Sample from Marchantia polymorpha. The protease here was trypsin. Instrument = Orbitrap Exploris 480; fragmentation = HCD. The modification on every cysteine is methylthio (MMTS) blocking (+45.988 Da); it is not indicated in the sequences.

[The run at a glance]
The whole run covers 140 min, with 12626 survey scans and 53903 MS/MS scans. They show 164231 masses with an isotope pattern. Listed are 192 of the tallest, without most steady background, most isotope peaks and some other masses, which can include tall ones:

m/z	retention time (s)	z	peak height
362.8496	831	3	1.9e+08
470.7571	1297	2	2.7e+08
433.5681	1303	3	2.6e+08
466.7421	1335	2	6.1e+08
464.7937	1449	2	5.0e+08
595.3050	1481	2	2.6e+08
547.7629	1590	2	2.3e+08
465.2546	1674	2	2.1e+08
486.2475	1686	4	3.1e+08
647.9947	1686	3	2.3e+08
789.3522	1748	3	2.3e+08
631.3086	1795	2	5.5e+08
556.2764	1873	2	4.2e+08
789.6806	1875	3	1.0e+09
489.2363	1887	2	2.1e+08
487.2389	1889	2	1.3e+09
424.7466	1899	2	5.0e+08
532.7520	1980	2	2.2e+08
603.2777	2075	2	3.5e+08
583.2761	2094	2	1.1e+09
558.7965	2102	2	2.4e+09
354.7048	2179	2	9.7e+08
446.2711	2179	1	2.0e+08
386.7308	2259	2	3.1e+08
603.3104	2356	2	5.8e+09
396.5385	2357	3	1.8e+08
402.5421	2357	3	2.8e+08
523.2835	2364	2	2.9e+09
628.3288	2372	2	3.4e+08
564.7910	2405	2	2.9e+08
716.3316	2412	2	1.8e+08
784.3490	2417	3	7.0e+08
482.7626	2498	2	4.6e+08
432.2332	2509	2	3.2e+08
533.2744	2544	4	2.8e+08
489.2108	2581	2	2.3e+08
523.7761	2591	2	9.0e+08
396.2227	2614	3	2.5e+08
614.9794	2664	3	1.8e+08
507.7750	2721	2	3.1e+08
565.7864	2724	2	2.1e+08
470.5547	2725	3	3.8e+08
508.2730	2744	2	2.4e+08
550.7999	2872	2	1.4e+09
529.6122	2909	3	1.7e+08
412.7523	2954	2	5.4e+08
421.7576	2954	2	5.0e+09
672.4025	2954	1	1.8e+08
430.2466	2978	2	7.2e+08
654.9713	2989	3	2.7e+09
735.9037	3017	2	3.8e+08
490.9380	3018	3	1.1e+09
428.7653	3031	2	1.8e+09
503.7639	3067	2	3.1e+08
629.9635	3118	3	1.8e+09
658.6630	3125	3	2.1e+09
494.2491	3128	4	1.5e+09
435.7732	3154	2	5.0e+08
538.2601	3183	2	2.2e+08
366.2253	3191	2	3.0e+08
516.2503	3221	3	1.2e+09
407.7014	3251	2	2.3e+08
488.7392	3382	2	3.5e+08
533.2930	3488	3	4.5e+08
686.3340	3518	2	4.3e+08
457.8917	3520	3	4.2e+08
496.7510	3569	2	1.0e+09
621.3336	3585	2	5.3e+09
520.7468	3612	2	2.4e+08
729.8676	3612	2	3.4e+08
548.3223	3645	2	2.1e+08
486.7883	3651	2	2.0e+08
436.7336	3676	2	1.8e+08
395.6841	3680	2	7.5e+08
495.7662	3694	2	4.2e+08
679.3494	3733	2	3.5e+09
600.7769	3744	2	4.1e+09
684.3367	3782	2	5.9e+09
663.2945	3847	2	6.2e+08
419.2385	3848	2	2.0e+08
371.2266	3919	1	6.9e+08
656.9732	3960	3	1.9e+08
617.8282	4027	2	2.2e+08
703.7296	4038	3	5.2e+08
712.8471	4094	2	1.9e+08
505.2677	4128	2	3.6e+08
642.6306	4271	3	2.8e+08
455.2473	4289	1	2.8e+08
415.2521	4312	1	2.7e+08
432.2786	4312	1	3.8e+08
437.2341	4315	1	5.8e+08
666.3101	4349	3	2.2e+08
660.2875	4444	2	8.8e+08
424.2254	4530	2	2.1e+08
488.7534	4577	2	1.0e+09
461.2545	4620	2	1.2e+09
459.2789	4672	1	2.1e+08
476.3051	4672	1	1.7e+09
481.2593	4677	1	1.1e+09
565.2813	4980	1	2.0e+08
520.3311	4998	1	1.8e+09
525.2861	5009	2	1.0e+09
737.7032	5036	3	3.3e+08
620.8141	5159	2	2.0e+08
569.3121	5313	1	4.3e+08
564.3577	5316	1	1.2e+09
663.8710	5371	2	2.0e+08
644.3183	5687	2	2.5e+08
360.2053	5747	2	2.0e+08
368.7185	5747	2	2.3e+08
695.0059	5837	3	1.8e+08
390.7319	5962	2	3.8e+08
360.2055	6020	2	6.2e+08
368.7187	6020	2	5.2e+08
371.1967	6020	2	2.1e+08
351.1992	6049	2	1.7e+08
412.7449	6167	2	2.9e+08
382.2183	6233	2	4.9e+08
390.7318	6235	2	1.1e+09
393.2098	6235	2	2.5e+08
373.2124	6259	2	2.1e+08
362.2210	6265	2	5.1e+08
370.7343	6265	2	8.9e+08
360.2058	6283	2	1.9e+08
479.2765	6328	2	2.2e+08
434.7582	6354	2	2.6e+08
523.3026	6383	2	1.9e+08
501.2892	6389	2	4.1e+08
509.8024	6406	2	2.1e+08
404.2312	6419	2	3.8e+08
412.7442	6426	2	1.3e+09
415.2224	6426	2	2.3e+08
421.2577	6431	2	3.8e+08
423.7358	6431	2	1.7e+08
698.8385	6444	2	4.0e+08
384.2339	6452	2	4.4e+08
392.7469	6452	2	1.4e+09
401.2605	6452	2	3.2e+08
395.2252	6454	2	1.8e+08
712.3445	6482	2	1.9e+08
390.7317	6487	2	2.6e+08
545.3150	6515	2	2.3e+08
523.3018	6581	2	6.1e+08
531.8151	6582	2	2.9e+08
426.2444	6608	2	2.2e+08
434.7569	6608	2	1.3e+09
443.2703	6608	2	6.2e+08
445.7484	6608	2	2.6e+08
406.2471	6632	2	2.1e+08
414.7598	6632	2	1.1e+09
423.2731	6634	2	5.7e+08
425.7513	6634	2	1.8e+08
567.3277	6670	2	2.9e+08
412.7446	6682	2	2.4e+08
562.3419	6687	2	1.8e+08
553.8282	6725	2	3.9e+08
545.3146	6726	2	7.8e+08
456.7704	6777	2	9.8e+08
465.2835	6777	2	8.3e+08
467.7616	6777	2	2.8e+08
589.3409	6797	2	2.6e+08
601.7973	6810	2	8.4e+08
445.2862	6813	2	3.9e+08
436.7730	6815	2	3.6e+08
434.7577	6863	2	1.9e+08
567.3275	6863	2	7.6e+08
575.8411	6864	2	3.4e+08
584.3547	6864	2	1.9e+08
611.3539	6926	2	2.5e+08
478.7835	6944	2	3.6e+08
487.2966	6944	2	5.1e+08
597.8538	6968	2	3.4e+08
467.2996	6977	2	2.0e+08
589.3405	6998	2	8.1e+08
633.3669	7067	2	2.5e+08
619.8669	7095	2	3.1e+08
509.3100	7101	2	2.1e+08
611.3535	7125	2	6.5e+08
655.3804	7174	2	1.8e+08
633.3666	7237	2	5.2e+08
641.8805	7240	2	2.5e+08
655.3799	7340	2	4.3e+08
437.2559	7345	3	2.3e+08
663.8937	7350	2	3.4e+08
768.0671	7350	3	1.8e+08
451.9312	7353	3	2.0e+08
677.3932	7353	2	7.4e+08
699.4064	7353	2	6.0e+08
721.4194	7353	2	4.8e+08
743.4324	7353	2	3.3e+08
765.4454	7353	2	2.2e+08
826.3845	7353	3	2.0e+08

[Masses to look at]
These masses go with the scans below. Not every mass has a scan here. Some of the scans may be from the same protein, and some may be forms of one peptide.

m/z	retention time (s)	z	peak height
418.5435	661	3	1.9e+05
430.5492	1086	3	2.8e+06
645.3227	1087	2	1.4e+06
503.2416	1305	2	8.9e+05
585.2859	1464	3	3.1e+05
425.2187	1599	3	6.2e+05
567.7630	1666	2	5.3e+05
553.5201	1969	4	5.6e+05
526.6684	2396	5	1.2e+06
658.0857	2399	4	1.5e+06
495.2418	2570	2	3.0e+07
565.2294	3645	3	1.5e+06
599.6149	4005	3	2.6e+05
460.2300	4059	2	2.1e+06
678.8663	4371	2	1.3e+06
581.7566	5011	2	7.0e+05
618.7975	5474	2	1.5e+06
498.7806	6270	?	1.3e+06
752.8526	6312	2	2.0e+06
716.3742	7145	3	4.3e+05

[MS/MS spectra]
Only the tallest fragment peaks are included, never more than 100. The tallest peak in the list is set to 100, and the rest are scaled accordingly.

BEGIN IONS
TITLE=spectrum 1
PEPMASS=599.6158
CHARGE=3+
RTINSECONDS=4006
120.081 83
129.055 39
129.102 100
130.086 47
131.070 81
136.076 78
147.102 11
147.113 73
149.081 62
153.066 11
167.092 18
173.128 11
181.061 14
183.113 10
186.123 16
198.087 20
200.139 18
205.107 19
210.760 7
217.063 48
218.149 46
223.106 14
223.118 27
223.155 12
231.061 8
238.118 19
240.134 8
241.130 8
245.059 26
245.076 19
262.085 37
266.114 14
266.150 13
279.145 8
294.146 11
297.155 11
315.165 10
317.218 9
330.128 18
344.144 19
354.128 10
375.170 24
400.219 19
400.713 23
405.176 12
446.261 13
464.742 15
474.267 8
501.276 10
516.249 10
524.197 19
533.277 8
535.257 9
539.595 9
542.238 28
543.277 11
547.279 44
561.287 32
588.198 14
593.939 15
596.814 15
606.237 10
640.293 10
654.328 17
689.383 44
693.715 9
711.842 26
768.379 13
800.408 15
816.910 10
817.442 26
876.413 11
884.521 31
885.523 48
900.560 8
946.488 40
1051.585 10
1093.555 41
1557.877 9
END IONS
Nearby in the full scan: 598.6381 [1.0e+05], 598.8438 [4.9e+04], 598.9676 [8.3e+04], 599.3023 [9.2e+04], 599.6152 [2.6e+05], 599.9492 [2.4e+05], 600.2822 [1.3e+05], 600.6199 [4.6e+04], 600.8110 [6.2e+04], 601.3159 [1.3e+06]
Best match: M(ox)NLDDVFEQKDEVAK - very strong
Annotated peaks: [(120.081, "immonium F"), (129.102, "y1-H2O"), (130.086, "y1-NH3"), (147.113, "y1"), (198.087, "b2-CH4SO"), (200.139, "y2-H2O"), (218.149, "y2"), (231.061, "int(DD)"), (245.059, "b2-NH3"), (245.076, "int(DE)"), (262.085, "b2"), (317.218, "y3"), (330.128, "int(DDV)"), (344.144, "int(LDD)"), (375.170, "b3"), (400.219, "y7-H2O 2+"), (400.713, "y7-NH3 2+"), (405.176, "int(FEQ)"), (446.261, "y4"), (464.742, "y8-H2O 2+"), (543.277, "y5-H2O"), (547.279, "y9 2+"), (561.287, "y5"), (588.198, "b5-NH3"), (593.939, "precursor-NH3 3+"), (596.814, "y10 2+"), (640.293, "b6-CH4SO"), (654.328, "y11 2+"), (689.383, "y6"), (711.842, "y12 2+"), (768.379, "y13 2+"), (800.408, "y7-NH3"), (817.442, "y7"), (946.488, "y8"), (1093.555, "y9")]

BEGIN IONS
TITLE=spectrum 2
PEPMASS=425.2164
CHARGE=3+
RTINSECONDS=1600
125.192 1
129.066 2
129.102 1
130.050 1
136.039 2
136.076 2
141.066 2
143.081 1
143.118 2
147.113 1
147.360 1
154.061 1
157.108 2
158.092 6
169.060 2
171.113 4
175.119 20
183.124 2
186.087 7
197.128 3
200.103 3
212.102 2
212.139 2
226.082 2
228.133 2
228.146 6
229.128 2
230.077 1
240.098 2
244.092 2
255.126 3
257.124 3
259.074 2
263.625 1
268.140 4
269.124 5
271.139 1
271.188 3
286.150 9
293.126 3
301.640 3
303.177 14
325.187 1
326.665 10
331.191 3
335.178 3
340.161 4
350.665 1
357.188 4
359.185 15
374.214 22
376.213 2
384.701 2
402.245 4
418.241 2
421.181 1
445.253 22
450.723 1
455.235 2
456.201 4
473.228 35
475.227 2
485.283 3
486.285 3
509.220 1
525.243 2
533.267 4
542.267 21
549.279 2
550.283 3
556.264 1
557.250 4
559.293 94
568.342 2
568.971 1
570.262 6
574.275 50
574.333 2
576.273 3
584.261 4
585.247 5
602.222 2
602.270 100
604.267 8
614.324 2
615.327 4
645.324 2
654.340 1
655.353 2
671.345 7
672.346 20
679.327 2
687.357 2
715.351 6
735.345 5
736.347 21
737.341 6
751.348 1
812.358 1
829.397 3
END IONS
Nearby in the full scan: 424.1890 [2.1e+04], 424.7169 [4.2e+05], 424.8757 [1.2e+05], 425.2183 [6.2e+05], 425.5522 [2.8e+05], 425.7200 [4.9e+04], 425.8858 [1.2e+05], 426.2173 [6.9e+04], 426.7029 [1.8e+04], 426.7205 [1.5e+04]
Best match: RAMNEINAAQR - very strong
Annotated peaks: [(143.081, "int(AA)"), (157.108, "y1-H2O"), (158.092, "y1-NH3"), (175.119, "y1"), (186.087, "int(NA)"), (200.103, "int(AQ)"), (226.082, "int(NE-H2O)"), (228.133, "int(IN)"), (228.146, "b2"), (244.092, "int(NE)"), (257.124, "int(NAA)"), (271.139, "int(AAQ)"), (286.150, "y2-NH3"), (293.126, "b5-NH3 2+"), (301.640, "b5 2+"), (303.177, "y2"), (331.191, "a3"), (357.188, "y3-NH3"), (359.185, "b3"), (374.214, "y3"), (445.253, "y4"), (450.723, "b8 2+"), (456.201, "b4-NH3"), (473.228, "b4"), (542.267, "y5-NH3"), (559.293, "y5"), (574.275, "a5"), (584.261, "b5-H2O"), (585.247, "b5-NH3"), (602.270, "b5"), (655.353, "y6-NH3"), (687.357, "a6"), (715.351, "b6"), (829.397, "b7")]

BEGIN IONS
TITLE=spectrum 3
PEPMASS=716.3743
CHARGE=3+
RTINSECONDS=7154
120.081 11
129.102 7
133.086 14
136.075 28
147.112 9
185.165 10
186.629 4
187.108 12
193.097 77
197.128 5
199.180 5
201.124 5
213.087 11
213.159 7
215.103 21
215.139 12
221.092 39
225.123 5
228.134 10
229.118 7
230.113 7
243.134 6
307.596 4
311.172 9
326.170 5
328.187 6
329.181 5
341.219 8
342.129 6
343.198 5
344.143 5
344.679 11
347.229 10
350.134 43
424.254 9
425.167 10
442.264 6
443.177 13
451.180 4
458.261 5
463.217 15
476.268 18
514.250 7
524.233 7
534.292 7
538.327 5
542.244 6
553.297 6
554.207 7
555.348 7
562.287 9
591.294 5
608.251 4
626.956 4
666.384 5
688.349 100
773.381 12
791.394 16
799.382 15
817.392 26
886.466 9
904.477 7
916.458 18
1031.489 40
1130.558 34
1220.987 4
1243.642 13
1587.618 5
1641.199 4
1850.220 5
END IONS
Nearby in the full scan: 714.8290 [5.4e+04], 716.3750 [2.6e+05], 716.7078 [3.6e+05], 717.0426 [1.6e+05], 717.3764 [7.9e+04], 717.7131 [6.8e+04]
Best match: GYEIVQTLIVDVEPDETVK - very strong
Annotated peaks: [(129.102, "y1-H2O"), (136.075, "immonium Y"), (147.112, "y1"), (185.165, "int(IV-CO)"), (187.108, "int(VD-CO)"), (193.097, "a2"), (197.128, "int(TL-H2O)"), (201.124, "int(TV)"), (213.087, "int(PD)"), (213.159, "int(IV)"), (215.103, "int(VD)"), (215.139, "int(TL)"), (221.092, "b2"), (225.123, "int(EI-H2O)"), (228.134, "int(VQ)"), (229.118, "int(VE)"), (230.113, "int(QT)"), (243.134, "int(EI)"), (311.172, "int(VQT-H2O)"), (326.170, "int(VEP)"), (328.187, "int(IVD)"), (329.181, "int(VQT)"), (341.219, "int(IVQ)"), (342.129, "int(EPD)"), (343.198, "int(QTL)"), (344.143, "int(DVE)"), (344.679, "y6 2+"), (347.229, "y3"), (350.134, "b3"), (442.264, "int(IVQT)"), (443.177, "int(PDET)"), (458.261, "y4-H2O"), (463.217, "b4"), (476.268, "y4"), (534.292, "a5"), (542.244, "int(PDETV)"), (562.287, "b5"), (591.294, "y5"), (688.349, "y6"), (773.381, "b7-H2O"), (791.394, "b7"), (799.382, "y7-H2O"), (817.392, "y7"), (886.466, "b8-H2O"), (904.477, "b8"), (916.458, "y8"), (1031.489, "y9"), (1130.558, "y10"), (1243.642, "y11")]

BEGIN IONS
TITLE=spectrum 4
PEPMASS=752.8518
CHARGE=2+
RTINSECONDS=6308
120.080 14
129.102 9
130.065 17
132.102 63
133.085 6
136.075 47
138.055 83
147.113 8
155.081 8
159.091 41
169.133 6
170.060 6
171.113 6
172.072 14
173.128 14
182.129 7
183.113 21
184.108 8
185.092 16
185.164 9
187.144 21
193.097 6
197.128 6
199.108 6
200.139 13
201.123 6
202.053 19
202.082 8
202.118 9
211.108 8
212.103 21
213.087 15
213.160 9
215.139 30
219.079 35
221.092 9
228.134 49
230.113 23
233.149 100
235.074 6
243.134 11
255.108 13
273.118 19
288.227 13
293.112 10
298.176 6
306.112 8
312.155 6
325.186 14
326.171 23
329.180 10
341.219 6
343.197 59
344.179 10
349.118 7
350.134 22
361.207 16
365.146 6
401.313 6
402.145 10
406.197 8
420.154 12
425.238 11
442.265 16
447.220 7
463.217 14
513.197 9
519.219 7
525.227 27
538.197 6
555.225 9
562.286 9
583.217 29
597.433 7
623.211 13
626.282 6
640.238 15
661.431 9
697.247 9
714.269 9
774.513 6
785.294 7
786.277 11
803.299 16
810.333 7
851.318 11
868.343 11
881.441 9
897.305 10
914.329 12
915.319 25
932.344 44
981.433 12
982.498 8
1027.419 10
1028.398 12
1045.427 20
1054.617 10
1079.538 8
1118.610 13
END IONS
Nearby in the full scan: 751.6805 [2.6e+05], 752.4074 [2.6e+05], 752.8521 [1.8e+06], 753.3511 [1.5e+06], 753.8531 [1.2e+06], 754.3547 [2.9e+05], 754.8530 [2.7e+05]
Best match: AM(ox)SNYGYEIVQTL - very strong
Annotated peaks: [(132.102, "y1"), (136.075, "immonium Y"), (155.081, "b2-CH4SO"), (215.139, "y2-H2O"), (219.079, "b2"), (233.149, "y2"), (306.112, "b3"), (329.180, "int(VQT)"), (341.219, "int(IVQ)"), (343.197, "y3-H2O"), (344.179, "y3-NH3"), (349.118, "int(M(ox)SN)"), (350.134, "int(GYE)"), (361.207, "y3"), (365.146, "int(SNY)"), (402.145, "b4-H2O"), (406.197, "int(YEI)"), (420.154, "b4"), (442.265, "y4-H2O"), (463.217, "int(GYEI)"), (513.197, "int(YGYE)"), (519.219, "b5-CH4SO"), (555.225, "a5"), (583.217, "b5"), (623.211, "b6-NH3"), (640.238, "b6"), (785.294, "b7-H2O"), (786.277, "b7-NH3"), (803.299, "b7"), (868.343, "b8-CH4SO"), (914.329, "b8-H2O"), (915.319, "b8-NH3"), (932.344, "b8"), (981.433, "b9-CH4SO"), (1027.419, "b9-H2O"), (1028.398, "b9-NH3"), (1045.427, "b9")]

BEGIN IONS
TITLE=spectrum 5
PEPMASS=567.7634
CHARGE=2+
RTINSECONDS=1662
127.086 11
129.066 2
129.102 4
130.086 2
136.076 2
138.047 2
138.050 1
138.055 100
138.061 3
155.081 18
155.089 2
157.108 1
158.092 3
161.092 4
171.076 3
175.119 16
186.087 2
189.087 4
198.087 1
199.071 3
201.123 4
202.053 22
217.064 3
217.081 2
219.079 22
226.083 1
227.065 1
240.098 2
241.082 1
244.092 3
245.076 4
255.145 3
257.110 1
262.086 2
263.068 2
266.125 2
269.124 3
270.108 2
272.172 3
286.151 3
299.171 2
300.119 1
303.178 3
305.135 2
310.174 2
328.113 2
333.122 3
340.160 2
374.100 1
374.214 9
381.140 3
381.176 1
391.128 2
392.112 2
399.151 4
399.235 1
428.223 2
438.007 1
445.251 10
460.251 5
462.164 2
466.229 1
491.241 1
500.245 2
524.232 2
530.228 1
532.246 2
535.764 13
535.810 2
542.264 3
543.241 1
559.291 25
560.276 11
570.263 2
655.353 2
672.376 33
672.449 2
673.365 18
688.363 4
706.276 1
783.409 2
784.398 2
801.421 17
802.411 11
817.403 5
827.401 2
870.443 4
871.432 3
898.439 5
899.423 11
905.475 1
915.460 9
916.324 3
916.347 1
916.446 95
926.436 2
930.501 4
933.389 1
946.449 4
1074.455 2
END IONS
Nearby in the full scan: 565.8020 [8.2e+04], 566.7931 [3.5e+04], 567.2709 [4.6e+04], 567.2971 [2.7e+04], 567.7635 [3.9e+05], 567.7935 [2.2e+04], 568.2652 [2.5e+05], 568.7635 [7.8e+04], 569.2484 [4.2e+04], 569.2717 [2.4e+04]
Against scan 2, this peptide measures about 139.12 Da lighter. Shared peaks include that scan's y1, y2, y3 and y4.
Best match: AM(ox)NEIN(deam)AAQR - moderate; or AM(ox)N(deam)EINAAQR - very weak
Same sequence; the site is what is uncertain.
Annotated peaks (top candidate): [(155.081, "b2-CH4SO"), (157.108, "y1-H2O"), (158.092, "y1-NH3"), (175.119, "y1"), (219.079, "b2"), (269.124, "b3-CH4SO"), (286.151, "y2-NH3"), (303.178, "y2"), (333.122, "b3"), (374.214, "y3"), (391.128, "int(M(ox)NE)"), (428.223, "y4-NH3"), (445.251, "y4"), (462.164, "b4"), (500.245, "y9-CH4SO 2+"), (532.246, "y9 2+"), (535.764, "precursor-CH4SO 2+"), (560.276, "y5"), (673.365, "y6"), (784.398, "y7-H2O"), (802.411, "y7"), (898.439, "y8-H2O"), (899.423, "y8-NH3"), (916.446, "y8")]

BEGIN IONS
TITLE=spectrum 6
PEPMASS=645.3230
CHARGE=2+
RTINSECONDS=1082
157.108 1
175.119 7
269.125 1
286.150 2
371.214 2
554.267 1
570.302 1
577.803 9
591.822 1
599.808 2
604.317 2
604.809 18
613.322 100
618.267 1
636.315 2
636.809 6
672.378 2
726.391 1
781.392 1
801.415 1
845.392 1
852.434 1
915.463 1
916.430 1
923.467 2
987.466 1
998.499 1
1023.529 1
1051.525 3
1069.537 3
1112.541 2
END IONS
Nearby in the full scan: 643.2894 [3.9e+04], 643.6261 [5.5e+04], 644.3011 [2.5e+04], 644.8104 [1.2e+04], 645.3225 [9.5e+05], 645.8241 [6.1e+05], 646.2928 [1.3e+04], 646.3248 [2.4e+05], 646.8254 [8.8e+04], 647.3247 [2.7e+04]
Compared with scan 2, the neutral mass is about 16.00 Da heavier. Recurring here: scan 2's y1. Shifted by that mass: scan 2's b5 to 618.267, b7 to 845.392.
Best match: RAM(ox)NEINAAQR - strong
Annotated peaks: [(157.108, "y1-H2O"), (175.119, "y1"), (286.150, "y2-NH3"), (554.267, "b5-CH4SO"), (613.322, "precursor-CH4SO 2+"), (618.267, "b5"), (636.315, "precursor-H2O 2+"), (636.809, "precursor-NH3 2+"), (672.378, "y6"), (781.392, "b7-CH4SO"), (801.415, "y7"), (845.392, "b7"), (852.434, "b8-CH4SO"), (915.463, "y8"), (916.430, "b8"), (923.467, "b9-CH4SO"), (987.466, "b9"), (998.499, "y9-CH4SO"), (1051.525, "b10-CH4SO"), (1069.537, "y10-CH4SO")]

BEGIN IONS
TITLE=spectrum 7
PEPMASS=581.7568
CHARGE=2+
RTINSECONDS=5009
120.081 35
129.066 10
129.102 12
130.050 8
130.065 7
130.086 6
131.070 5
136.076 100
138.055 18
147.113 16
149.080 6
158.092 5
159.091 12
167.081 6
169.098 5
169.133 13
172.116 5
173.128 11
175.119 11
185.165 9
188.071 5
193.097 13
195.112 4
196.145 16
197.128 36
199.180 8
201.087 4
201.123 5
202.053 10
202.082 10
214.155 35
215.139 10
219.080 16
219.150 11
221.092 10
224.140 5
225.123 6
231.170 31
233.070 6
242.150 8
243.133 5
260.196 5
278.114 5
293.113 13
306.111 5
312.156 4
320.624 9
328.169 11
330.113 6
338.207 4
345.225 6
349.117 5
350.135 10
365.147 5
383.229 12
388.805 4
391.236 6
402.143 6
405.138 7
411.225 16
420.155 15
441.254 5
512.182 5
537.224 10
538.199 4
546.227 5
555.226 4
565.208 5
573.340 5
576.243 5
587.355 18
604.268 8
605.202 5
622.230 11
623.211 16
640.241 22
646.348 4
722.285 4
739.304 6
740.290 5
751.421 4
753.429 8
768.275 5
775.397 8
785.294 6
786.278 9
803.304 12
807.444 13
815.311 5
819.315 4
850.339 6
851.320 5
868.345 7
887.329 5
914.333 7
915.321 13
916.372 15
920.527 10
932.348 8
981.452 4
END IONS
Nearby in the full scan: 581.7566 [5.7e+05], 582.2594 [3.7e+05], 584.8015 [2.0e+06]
Against scan 4, this peptide measures about 342.19 Da lighter. The peaks in common include that scan's b2, b3, b4, b6, b7 and b8.
Best match: AM(ox)SNYGYEIV - very strong
Annotated peaks: [(136.076, "immonium Y"), (219.080, "b2"), (231.170, "y2"), (278.114, "a3"), (306.111, "b3"), (349.117, "int(M(ox)SN)"), (350.135, "int(GYE)"), (365.147, "int(SNY)"), (402.143, "b4-H2O"), (420.155, "b4"), (512.182, "int(M(ox)SNY)"), (565.208, "b5-H2O"), (576.243, "b6-CH4SO"), (622.230, "b6-H2O"), (623.211, "b6-NH3"), (640.241, "b6"), (739.304, "b7-CH4SO"), (785.294, "b7-H2O"), (786.278, "b7-NH3"), (803.304, "b7"), (868.345, "b8-CH4SO"), (914.333, "b8-H2O"), (915.321, "b8-NH3"), (932.348, "b8")]

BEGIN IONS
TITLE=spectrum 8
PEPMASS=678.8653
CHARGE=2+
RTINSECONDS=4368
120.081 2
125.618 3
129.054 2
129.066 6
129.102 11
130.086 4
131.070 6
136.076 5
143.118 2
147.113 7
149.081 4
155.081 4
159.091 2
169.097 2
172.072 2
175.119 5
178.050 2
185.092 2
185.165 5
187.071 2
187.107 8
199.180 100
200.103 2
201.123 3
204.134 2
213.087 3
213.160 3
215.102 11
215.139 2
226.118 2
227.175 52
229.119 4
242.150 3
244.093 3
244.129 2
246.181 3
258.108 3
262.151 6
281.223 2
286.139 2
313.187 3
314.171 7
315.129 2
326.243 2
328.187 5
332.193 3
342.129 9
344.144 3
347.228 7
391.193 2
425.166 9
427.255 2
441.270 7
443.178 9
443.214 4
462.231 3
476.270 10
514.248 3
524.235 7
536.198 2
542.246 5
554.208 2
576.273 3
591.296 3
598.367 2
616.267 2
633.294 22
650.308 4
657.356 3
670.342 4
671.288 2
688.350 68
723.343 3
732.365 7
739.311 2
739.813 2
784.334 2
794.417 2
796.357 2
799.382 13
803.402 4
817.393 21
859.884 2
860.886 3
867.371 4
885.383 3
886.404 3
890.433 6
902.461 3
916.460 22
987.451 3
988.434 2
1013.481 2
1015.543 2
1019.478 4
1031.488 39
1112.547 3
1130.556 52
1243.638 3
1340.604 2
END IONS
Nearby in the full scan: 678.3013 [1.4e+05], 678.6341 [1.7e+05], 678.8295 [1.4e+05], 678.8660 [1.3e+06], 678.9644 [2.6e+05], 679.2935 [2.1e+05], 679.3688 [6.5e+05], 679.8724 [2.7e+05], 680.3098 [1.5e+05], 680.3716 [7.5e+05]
Relative to scan 3, the neutral mass is about 790.39 Da lighter. The peaks in common include scan 3's y4, y5, y6, y7, y8, y9, y10 and y11.
Best match: LIVDVEPDETVK - very strong
Annotated peaks: [(129.102, "y1-H2O"), (130.086, "y1-NH3"), (147.113, "y1"), (185.092, "int(PD-CO)"), (185.165, "int(IV-CO)"), (187.107, "int(VD-CO)"), (199.180, "a2"), (201.123, "int(TV)"), (213.087, "int(PD)"), (213.160, "int(IV)"), (215.102, "int(VD)"), (227.175, "b2"), (229.119, "int(VE)"), (246.181, "y2"), (314.171, "int(VDV)"), (326.243, "b3"), (328.187, "int(IVD)"), (342.129, "int(EPD)"), (344.144, "int(DVE)"), (347.228, "y3"), (427.255, "int(IVDV)"), (441.270, "b4"), (443.178, "int(PDET)"), (443.214, "int(VDVE)"), (476.270, "y4"), (542.246, "int(PDETV)"), (591.296, "y5"), (688.350, "y6"), (799.382, "y7-H2O"), (817.393, "y7"), (916.460, "y8"), (1013.481, "y9-H2O"), (1031.488, "y9"), (1112.547, "y10-H2O"), (1130.556, "y10"), (1243.638, "y11")]

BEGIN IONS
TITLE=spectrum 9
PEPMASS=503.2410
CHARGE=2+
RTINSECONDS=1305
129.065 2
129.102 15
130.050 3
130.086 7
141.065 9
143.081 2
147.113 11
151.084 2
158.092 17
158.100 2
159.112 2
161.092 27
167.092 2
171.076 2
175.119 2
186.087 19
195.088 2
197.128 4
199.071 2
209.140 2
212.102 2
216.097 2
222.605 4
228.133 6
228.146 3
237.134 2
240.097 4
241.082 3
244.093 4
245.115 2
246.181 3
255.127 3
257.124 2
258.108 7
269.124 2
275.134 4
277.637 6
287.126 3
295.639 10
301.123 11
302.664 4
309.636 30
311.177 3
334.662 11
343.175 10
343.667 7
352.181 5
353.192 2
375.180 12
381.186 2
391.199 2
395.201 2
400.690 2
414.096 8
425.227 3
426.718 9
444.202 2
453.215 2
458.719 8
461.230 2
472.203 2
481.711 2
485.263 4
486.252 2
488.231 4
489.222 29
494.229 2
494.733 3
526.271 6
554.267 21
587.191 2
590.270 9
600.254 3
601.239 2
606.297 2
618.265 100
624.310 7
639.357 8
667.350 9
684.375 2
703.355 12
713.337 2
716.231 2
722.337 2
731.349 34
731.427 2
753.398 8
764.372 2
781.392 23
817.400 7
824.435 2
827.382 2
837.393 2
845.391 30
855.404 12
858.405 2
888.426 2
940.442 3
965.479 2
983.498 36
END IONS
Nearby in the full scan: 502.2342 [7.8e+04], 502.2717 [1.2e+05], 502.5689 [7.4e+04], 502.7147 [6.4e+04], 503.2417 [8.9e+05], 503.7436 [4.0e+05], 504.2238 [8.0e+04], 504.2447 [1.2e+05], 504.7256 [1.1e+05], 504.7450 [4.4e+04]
Best match: RAM(ox)NEINAA - very strong
Annotated peaks: [(143.081, "y2-H2O"), (158.092, "int(NA-CO)"), (161.092, "y2"), (186.087, "int(NA)"), (216.097, "int(NE-CO)"), (228.133, "int(IN)"), (228.146, "b2"), (244.093, "int(NE)"), (245.115, "b4 2+"), (257.124, "y3-H2O"), (258.108, "y3-NH3"), (275.134, "y3"), (301.123, "b5-NH3 2+"), (309.636, "b5 2+"), (375.180, "b3"), (425.227, "b4-CH4SO"), (458.719, "b8 2+"), (461.230, "a4"), (489.222, "b4"), (494.733, "precursor-NH3 2+"), (554.267, "b5-CH4SO"), (590.270, "a5"), (600.254, "b5-H2O"), (601.239, "b5-NH3"), (618.265, "b5"), (667.350, "b6-CH4SO"), (703.355, "a6"), (713.337, "b6-H2O"), (731.349, "b6"), (781.392, "b7-CH4SO"), (817.400, "a7"), (827.382, "b7-H2O"), (845.391, "b7")]

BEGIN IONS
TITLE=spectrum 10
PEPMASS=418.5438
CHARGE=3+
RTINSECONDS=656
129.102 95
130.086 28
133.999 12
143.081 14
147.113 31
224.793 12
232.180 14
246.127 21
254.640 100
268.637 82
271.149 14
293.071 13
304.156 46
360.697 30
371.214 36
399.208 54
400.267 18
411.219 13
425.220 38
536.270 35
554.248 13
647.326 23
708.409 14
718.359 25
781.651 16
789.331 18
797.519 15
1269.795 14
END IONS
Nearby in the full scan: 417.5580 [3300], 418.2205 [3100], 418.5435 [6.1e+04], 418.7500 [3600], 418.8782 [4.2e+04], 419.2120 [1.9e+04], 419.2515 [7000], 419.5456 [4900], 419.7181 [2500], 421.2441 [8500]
Best match: RNQHALEEEK - very strong
Annotated peaks: [(129.102, "y1-H2O"), (130.086, "y1-NH3"), (147.113, "y1"), (268.637, "b4 2+"), (271.149, "b2"), (304.156, "b5 2+"), (360.697, "b6 2+"), (371.214, "a3"), (399.208, "b3"), (425.220, "b7 2+"), (536.270, "b4"), (647.326, "y5"), (718.359, "y6")]

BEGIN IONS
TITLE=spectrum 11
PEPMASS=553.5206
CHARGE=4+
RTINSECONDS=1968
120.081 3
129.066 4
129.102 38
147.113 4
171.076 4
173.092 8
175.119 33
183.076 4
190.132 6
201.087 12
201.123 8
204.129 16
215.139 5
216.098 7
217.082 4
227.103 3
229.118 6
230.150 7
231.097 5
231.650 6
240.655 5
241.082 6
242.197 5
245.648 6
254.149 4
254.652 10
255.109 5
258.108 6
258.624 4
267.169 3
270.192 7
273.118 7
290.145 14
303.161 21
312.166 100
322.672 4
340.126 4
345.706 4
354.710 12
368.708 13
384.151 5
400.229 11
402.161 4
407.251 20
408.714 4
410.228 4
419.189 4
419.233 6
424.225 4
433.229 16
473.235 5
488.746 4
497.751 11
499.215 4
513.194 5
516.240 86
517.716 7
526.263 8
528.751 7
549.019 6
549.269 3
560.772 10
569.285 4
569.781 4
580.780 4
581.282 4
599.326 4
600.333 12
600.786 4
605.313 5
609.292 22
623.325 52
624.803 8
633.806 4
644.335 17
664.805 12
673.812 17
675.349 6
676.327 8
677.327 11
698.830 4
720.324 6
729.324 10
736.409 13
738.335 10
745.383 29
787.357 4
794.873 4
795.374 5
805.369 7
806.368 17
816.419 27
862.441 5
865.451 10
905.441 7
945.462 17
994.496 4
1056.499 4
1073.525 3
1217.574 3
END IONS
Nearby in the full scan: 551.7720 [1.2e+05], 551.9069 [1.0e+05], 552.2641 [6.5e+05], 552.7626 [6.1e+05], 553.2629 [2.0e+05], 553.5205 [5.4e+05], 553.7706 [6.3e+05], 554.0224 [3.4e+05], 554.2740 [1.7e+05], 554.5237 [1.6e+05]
Best match: RIHTDLEEGSQEATKPEDR - very strong
Annotated peaks: [(173.092, "int(AT)"), (175.119, "y1"), (183.076, "int(EA-H2O)"), (201.087, "int(EA)"), (201.123, "int(DL-CO)"), (204.129, "b3 2+"), (216.098, "int(SQ)"), (217.082, "int(TD)"), (227.103, "int(PE)"), (229.118, "int(DL)"), (230.150, "int(TK)"), (242.197, "a2"), (245.648, "b4-H2O 2+"), (254.652, "b4 2+"), (258.108, "int(QE)"), (258.624, "y4 2+"), (270.192, "b2"), (273.118, "y2-NH3"), (290.145, "y2"), (303.161, "b5-H2O 2+"), (312.166, "b5 2+"), (322.672, "y5 2+"), (368.708, "b6 2+"), (402.161, "y3-NH3"), (407.251, "b3"), (408.714, "y7 2+"), (419.189, "y3"), (424.225, "b7-H2O 2+"), (433.229, "b7 2+"), (473.235, "y8 2+"), (488.746, "b8-H2O 2+"), (497.751, "b8 2+"), (499.215, "y4-NH3"), (516.240, "y4"), (526.263, "b9 2+"), (528.751, "y9-NH3 2+"), (549.019, "precursor-H2O 4+"), (549.269, "precursor-NH3 4+"), (560.772, "b10-H2O 2+"), (569.781, "b10 2+"), (580.780, "y10 2+"), (581.282, "y10 2+ isotope"), (605.313, "b5-H2O"), (609.292, "y11 2+"), (623.325, "b5"), (624.803, "b11-H2O 2+"), (633.806, "b11 2+"), (644.335, "y5"), (664.805, "y12-H2O 2+"), (673.812, "y12 2+"), (729.324, "y13-H2O 2+"), (736.409, "b6"), (738.335, "y13 2+"), (745.383, "y6"), (794.873, "y14 2+"), (795.374, "y14 2+ isotope"), (816.419, "y7"), (865.451, "b7"), (945.462, "y8"), (994.496, "b8"), (1056.499, "y9-NH3"), (1073.525, "y9"), (1217.574, "y11")]

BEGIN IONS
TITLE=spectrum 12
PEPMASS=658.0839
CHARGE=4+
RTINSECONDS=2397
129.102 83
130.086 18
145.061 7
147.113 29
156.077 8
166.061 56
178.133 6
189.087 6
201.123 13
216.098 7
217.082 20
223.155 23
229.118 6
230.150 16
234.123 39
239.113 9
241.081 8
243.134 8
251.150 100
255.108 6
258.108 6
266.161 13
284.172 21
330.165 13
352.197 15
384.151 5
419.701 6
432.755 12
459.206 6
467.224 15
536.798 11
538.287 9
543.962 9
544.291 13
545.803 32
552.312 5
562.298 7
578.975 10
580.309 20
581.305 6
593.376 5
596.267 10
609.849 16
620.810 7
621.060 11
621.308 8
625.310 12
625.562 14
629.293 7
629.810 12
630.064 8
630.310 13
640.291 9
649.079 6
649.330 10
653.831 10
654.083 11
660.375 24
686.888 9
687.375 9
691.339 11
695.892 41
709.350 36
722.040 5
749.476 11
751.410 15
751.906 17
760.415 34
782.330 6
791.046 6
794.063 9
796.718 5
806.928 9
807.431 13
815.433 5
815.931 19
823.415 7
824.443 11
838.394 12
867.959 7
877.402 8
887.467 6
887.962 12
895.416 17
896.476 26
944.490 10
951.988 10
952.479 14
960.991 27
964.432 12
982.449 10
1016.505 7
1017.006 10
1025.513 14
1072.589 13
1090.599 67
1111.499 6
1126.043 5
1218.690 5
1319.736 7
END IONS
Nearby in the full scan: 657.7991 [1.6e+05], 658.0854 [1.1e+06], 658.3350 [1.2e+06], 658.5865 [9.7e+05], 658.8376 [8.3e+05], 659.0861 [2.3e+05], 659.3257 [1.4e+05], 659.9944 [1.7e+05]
Best match: IHTDLEEGSQEATKPEDRPLVHK - very strong
Annotated peaks: [(129.102, "y1-H2O"), (130.086, "y1-NH3"), (145.061, "int(GS)"), (147.113, "y1"), (189.087, "int(TD-CO)"), (201.123, "int(DL-CO)"), (216.098, "int(SQ)"), (217.082, "int(TD)"), (223.155, "a2"), (229.118, "int(DL)"), (230.150, "int(TK)"), (239.113, "int(HT)"), (243.134, "int(LE)"), (251.150, "b2"), (258.108, "int(QE)"), (266.161, "y2-H2O"), (284.172, "y2"), (330.165, "int(TDL)"), (352.197, "b3"), (419.701, "b7 2+"), (432.755, "y7 2+"), (459.206, "int(TDLE)"), (467.224, "b4"), (536.798, "y9-H2O 2+"), (545.803, "y9 2+"), (552.312, "a5"), (562.298, "b5-H2O"), (578.975, "y15 3+"), (580.309, "b5"), (593.376, "y5"), (609.849, "y10 2+"), (629.810, "y22 4+"), (630.064, "y22 4+ isotope"), (630.310, "y22 4+ 2nd isotope"), (653.831, "precursor-NH3 4+"), (654.083, "precursor-NH3 4+ isotope"), (660.375, "y11 2+"), (686.888, "y12-H2O 2+"), (687.375, "y12-NH3 2+"), (691.339, "b6-H2O"), (695.892, "y12 2+"), (709.350, "b6"), (749.476, "y6"), (751.410, "y13-H2O 2+"), (751.906, "y13-NH3 2+"), (760.415, "y13 2+"), (815.433, "y14-H2O 2+"), (815.931, "y14-NH3 2+"), (824.443, "y14 2+"), (838.394, "b7"), (867.959, "y15 2+"), (877.402, "b8-H2O"), (887.467, "y16-H2O 2+"), (887.962, "y16-NH3 2+"), (895.416, "b8"), (896.476, "y16 2+"), (951.988, "y17-H2O 2+"), (952.479, "y17-NH3 2+"), (960.991, "y17 2+"), (964.432, "b9-H2O"), (982.449, "b9"), (1016.505, "y18-H2O 2+"), (1017.006, "y18-NH3 2+"), (1025.513, "y18 2+"), (1072.589, "y9-H2O"), (1090.599, "y9"), (1218.690, "y10"), (1319.736, "y11")]

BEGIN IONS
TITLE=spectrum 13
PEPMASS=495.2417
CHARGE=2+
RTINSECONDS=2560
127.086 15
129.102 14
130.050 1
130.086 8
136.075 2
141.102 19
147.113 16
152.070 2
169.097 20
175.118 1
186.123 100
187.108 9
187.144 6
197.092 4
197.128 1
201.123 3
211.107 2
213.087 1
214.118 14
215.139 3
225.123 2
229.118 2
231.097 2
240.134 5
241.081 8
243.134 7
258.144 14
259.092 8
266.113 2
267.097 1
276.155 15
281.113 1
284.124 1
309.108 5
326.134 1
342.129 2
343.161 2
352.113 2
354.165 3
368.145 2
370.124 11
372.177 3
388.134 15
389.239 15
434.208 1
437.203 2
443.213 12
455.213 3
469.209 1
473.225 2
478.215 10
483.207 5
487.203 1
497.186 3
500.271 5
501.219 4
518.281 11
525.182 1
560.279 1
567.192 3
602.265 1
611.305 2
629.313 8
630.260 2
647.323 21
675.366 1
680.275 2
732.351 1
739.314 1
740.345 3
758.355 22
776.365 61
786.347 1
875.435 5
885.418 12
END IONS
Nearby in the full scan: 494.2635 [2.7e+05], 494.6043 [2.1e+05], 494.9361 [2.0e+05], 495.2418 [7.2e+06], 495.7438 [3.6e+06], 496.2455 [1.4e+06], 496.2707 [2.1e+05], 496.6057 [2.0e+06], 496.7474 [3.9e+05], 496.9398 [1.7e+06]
Best match: NVEEELEK - very strong
Annotated peaks: [(129.102, "y1-H2O"), (130.086, "y1-NH3"), (147.113, "y1"), (186.123, "a2"), (197.092, "b2-NH3"), (201.123, "int(VE-CO)"), (211.107, "int(VE-H2O)"), (214.118, "b2"), (215.139, "int(EL-CO)"), (225.123, "int(EL-H2O)"), (229.118, "int(VE)"), (231.097, "int(EE-CO)"), (241.081, "int(EE-H2O)"), (243.134, "int(EL)"), (258.144, "y2-H2O"), (259.092, "int(EE)"), (276.155, "y2"), (326.134, "b3-NH3"), (343.161, "b3"), (354.165, "int(EEL-H2O)"), (370.124, "int(EEE-H2O)"), (372.177, "int(EEL)"), (388.134, "int(EEE)"), (389.239, "y3"), (487.203, "int(VEEE)"), (500.271, "y4-H2O"), (501.219, "int(EEEL)"), (518.281, "y4"), (629.313, "y5-H2O"), (647.323, "y5"), (758.355, "y6-H2O"), (776.365, "y6"), (875.435, "y7")]

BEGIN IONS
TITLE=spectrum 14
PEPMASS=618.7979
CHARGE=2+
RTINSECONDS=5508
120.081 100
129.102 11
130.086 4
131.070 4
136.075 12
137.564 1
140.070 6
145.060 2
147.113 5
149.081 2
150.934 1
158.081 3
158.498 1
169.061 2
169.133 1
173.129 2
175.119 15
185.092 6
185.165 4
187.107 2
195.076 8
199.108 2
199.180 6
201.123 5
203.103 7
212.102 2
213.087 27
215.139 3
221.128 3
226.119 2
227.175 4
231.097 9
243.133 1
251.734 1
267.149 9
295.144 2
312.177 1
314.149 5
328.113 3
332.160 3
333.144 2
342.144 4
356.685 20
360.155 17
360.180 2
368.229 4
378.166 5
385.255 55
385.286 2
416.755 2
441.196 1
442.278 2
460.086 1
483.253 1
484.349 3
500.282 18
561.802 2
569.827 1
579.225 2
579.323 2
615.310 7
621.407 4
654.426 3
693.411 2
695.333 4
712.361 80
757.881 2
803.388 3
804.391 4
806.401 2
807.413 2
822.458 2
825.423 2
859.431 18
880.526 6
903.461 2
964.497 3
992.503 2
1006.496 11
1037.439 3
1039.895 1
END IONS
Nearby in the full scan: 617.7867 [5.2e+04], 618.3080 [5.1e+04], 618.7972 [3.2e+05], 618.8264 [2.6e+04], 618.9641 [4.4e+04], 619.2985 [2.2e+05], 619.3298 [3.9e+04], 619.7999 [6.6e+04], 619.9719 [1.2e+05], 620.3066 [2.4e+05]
Best match: ETFFPDDPLR - very strong
Annotated peaks: [(120.081, "immonium F"), (175.119, "y1"), (203.103, "a2"), (213.087, "b2-H2O"), (231.097, "b2"), (267.149, "int(FF-CO)"), (295.144, "int(FF)"), (328.113, "int(PDD)"), (356.685, "y6 2+"), (360.155, "b3-H2O"), (368.229, "y3-NH3"), (378.166, "b3"), (385.255, "y3"), (441.196, "int(DDPL)"), (483.253, "y4-NH3"), (500.282, "y4"), (615.310, "y5"), (695.333, "y6-NH3"), (712.361, "y6"), (859.431, "y7"), (1006.496, "y8")]

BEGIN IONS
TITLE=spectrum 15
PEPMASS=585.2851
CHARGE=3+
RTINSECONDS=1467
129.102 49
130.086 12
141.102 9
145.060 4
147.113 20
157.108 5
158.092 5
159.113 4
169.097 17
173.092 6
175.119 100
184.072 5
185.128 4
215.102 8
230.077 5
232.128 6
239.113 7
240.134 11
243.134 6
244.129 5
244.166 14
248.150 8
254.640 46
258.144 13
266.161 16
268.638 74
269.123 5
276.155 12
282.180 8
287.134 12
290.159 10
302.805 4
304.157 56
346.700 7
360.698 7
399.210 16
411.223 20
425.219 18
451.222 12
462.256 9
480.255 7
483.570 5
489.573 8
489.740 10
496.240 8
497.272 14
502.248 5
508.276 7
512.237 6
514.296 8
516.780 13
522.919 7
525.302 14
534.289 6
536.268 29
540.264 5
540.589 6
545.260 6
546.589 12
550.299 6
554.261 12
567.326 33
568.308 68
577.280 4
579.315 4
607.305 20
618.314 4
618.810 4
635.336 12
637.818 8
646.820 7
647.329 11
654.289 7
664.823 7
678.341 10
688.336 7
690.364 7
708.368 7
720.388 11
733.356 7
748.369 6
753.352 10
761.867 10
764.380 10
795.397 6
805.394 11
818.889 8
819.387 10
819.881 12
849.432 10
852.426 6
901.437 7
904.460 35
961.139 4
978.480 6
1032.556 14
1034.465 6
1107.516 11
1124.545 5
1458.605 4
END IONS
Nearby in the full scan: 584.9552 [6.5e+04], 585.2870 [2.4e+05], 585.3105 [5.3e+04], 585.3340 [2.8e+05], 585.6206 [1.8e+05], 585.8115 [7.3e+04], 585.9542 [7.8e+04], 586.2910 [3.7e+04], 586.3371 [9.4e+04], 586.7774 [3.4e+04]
Against scan 10, the neutral mass is about 500.22 Da heavier. The peaks in common include that scan's b3, b4, b4 2+, b5 2+, b6 2+ and b7 2+. Moved by the same mass: that scan's y1 to 647.329 (y6 here).
Best match: RNQHALEEEKGTENV - very strong
Annotated peaks: [(215.102, "y2-NH3"), (232.128, "y2"), (268.638, "b4 2+"), (304.157, "b5 2+"), (360.698, "b6 2+"), (399.210, "b3"), (425.219, "b7 2+"), (489.740, "b8 2+"), (508.276, "a4"), (536.268, "b4"), (545.260, "b9-H2O 2+"), (554.261, "b9 2+"), (607.305, "b5"), (618.314, "b10 2+"), (618.810, "b10 2+ isotope"), (637.818, "b11-H2O 2+"), (646.820, "b11 2+"), (647.329, "y6"), (688.336, "b12-H2O 2+"), (720.388, "b6"), (733.356, "y13-H2O 2+"), (753.352, "b13-NH3 2+"), (761.867, "b13 2+"), (818.889, "b14 2+"), (819.387, "b14 2+ isotope"), (849.432, "b7"), (978.480, "b8"), (1034.465, "y9"), (1107.516, "b9")]

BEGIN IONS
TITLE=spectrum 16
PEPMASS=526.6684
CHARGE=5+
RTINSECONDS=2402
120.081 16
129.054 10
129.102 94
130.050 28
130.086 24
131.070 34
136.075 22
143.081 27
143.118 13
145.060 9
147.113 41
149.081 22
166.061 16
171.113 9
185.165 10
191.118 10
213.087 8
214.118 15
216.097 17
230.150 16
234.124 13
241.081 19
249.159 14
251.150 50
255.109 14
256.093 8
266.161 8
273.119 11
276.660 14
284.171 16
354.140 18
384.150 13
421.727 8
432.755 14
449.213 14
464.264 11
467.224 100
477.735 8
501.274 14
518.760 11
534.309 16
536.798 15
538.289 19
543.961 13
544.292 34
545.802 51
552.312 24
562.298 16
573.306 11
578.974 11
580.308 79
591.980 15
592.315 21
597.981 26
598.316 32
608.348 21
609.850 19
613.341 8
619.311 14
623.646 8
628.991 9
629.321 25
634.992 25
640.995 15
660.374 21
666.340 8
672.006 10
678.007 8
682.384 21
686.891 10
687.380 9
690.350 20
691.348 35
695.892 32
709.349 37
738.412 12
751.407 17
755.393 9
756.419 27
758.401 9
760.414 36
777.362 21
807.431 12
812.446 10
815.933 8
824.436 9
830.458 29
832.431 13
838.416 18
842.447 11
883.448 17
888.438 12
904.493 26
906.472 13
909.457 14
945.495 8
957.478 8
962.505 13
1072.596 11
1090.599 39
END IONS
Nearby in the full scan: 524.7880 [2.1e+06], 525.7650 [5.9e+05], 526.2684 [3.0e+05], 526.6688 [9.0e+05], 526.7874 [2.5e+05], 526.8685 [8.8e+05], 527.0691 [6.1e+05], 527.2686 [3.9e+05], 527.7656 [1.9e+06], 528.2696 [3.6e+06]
Same neutral mass as scan 12, at another charge and at about the same time. Recurring here: scan 12's y9, y9 2+, y10 2+, y11 2+, y12 2+, y13 2+, y14 2+ and y15 3+.
Best match: IHTDLEEGSQEATKPEDRPLVHK - very strong
Annotated peaks: [(129.102, "y1-H2O"), (130.086, "y1-NH3"), (147.113, "y1"), (251.150, "b2"), (255.109, "int(GSQ-H2O)"), (266.161, "y2-H2O"), (273.119, "int(GSQ)"), (284.171, "y2"), (354.140, "int(HTD)"), (432.755, "y7 2+"), (449.213, "b4-H2O"), (464.264, "y12 3+"), (467.224, "b4"), (536.798, "y9-H2O 2+"), (545.802, "y9 2+"), (552.312, "a5"), (562.298, "b5-H2O"), (578.974, "y15 3+"), (580.308, "b5"), (597.981, "y16 3+"), (598.316, "y16 3+ isotope"), (609.850, "y10 2+"), (640.995, "y17 3+"), (660.374, "y11 2+"), (686.891, "y12-H2O 2+"), (687.380, "y12-NH3 2+"), (695.892, "y12 2+"), (709.349, "b6"), (751.407, "y13-H2O 2+"), (760.414, "y13 2+"), (815.933, "y14-NH3 2+"), (824.436, "y14 2+"), (1072.596, "y9-H2O"), (1090.599, "y9")]

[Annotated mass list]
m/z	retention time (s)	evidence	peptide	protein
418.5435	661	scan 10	RNQHALEEEK	STAS domain-containing protein (A0A176WQT0)
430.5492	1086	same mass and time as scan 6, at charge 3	RAM(ox)NEINAAQR	Band 7 domain-containing protein (A0A176VVM3)
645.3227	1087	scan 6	RAM(ox)NEINAAQR	Band 7 domain-containing protein (A0A176VVM3)
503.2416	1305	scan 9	RAM(ox)NEINAA	Band 7 domain-containing protein (A0A176VVM3)
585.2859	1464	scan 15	RNQHALEEEKGTENV	STAS domain-containing protein (A0A176WQT0)
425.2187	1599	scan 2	RAMNEINAAQR	Band 7 domain-containing protein (A0A176VVM3)
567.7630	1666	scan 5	AM(ox)NEIN(deam)AAQR (site uncertain)	Band 7 domain-containing protein (A0A176VVM3)
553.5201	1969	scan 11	RIHTDLEEGSQEATKPEDR	STAS domain-containing protein (A0A176WQT0)
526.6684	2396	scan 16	IHTDLEEGSQEATKPEDRPLVHK	STAS domain-containing protein (A0A176WQT0)
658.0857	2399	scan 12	IHTDLEEGSQEATKPEDRPLVHK	STAS domain-containing protein (A0A176WQT0)
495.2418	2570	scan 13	NVEEELEK	Band 7 domain-containing protein (A0A176VVM3)
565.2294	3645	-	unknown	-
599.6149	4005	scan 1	M(ox)NLDDVFEQKDEVAK	a variant or close relative of Band 7 domain-containing protein (A0A176VVM3)
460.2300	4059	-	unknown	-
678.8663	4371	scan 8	LIVDVEPDETVK	Band 7 domain-containing protein (A0A176VVM3)
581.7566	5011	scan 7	AM(ox)SNYGYEIV	Band 7 domain-containing protein (A0A176VVM3)
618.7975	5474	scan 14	ETFFPDDPLR	STAS domain-containing protein (A0A176WQT0)
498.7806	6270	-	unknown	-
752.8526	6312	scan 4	AM(ox)SNYGYEIVQTL	Band 7 domain-containing protein (A0A176VVM3)
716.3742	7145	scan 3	GYEIVQTLIVDVEPDETVK	Band 7 domain-containing protein (A0A176VVM3)

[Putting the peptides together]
- Scans 1, 2, 3, 4, 5, 6, 7, 8, 9 and 13: 9 peptides of Band 7 domain-containing protein (AXG93_2931s1000, A0A176VVM3) or of its close relatives.
- Scans 10, 11, 12, 14, 15 and 16: 5 peptides of STAS domain-containing protein (AXG93_3791s1000, A0A176WQT0). These scans cover residues 21-44, 63-72 and 665-679 of its 679 residues.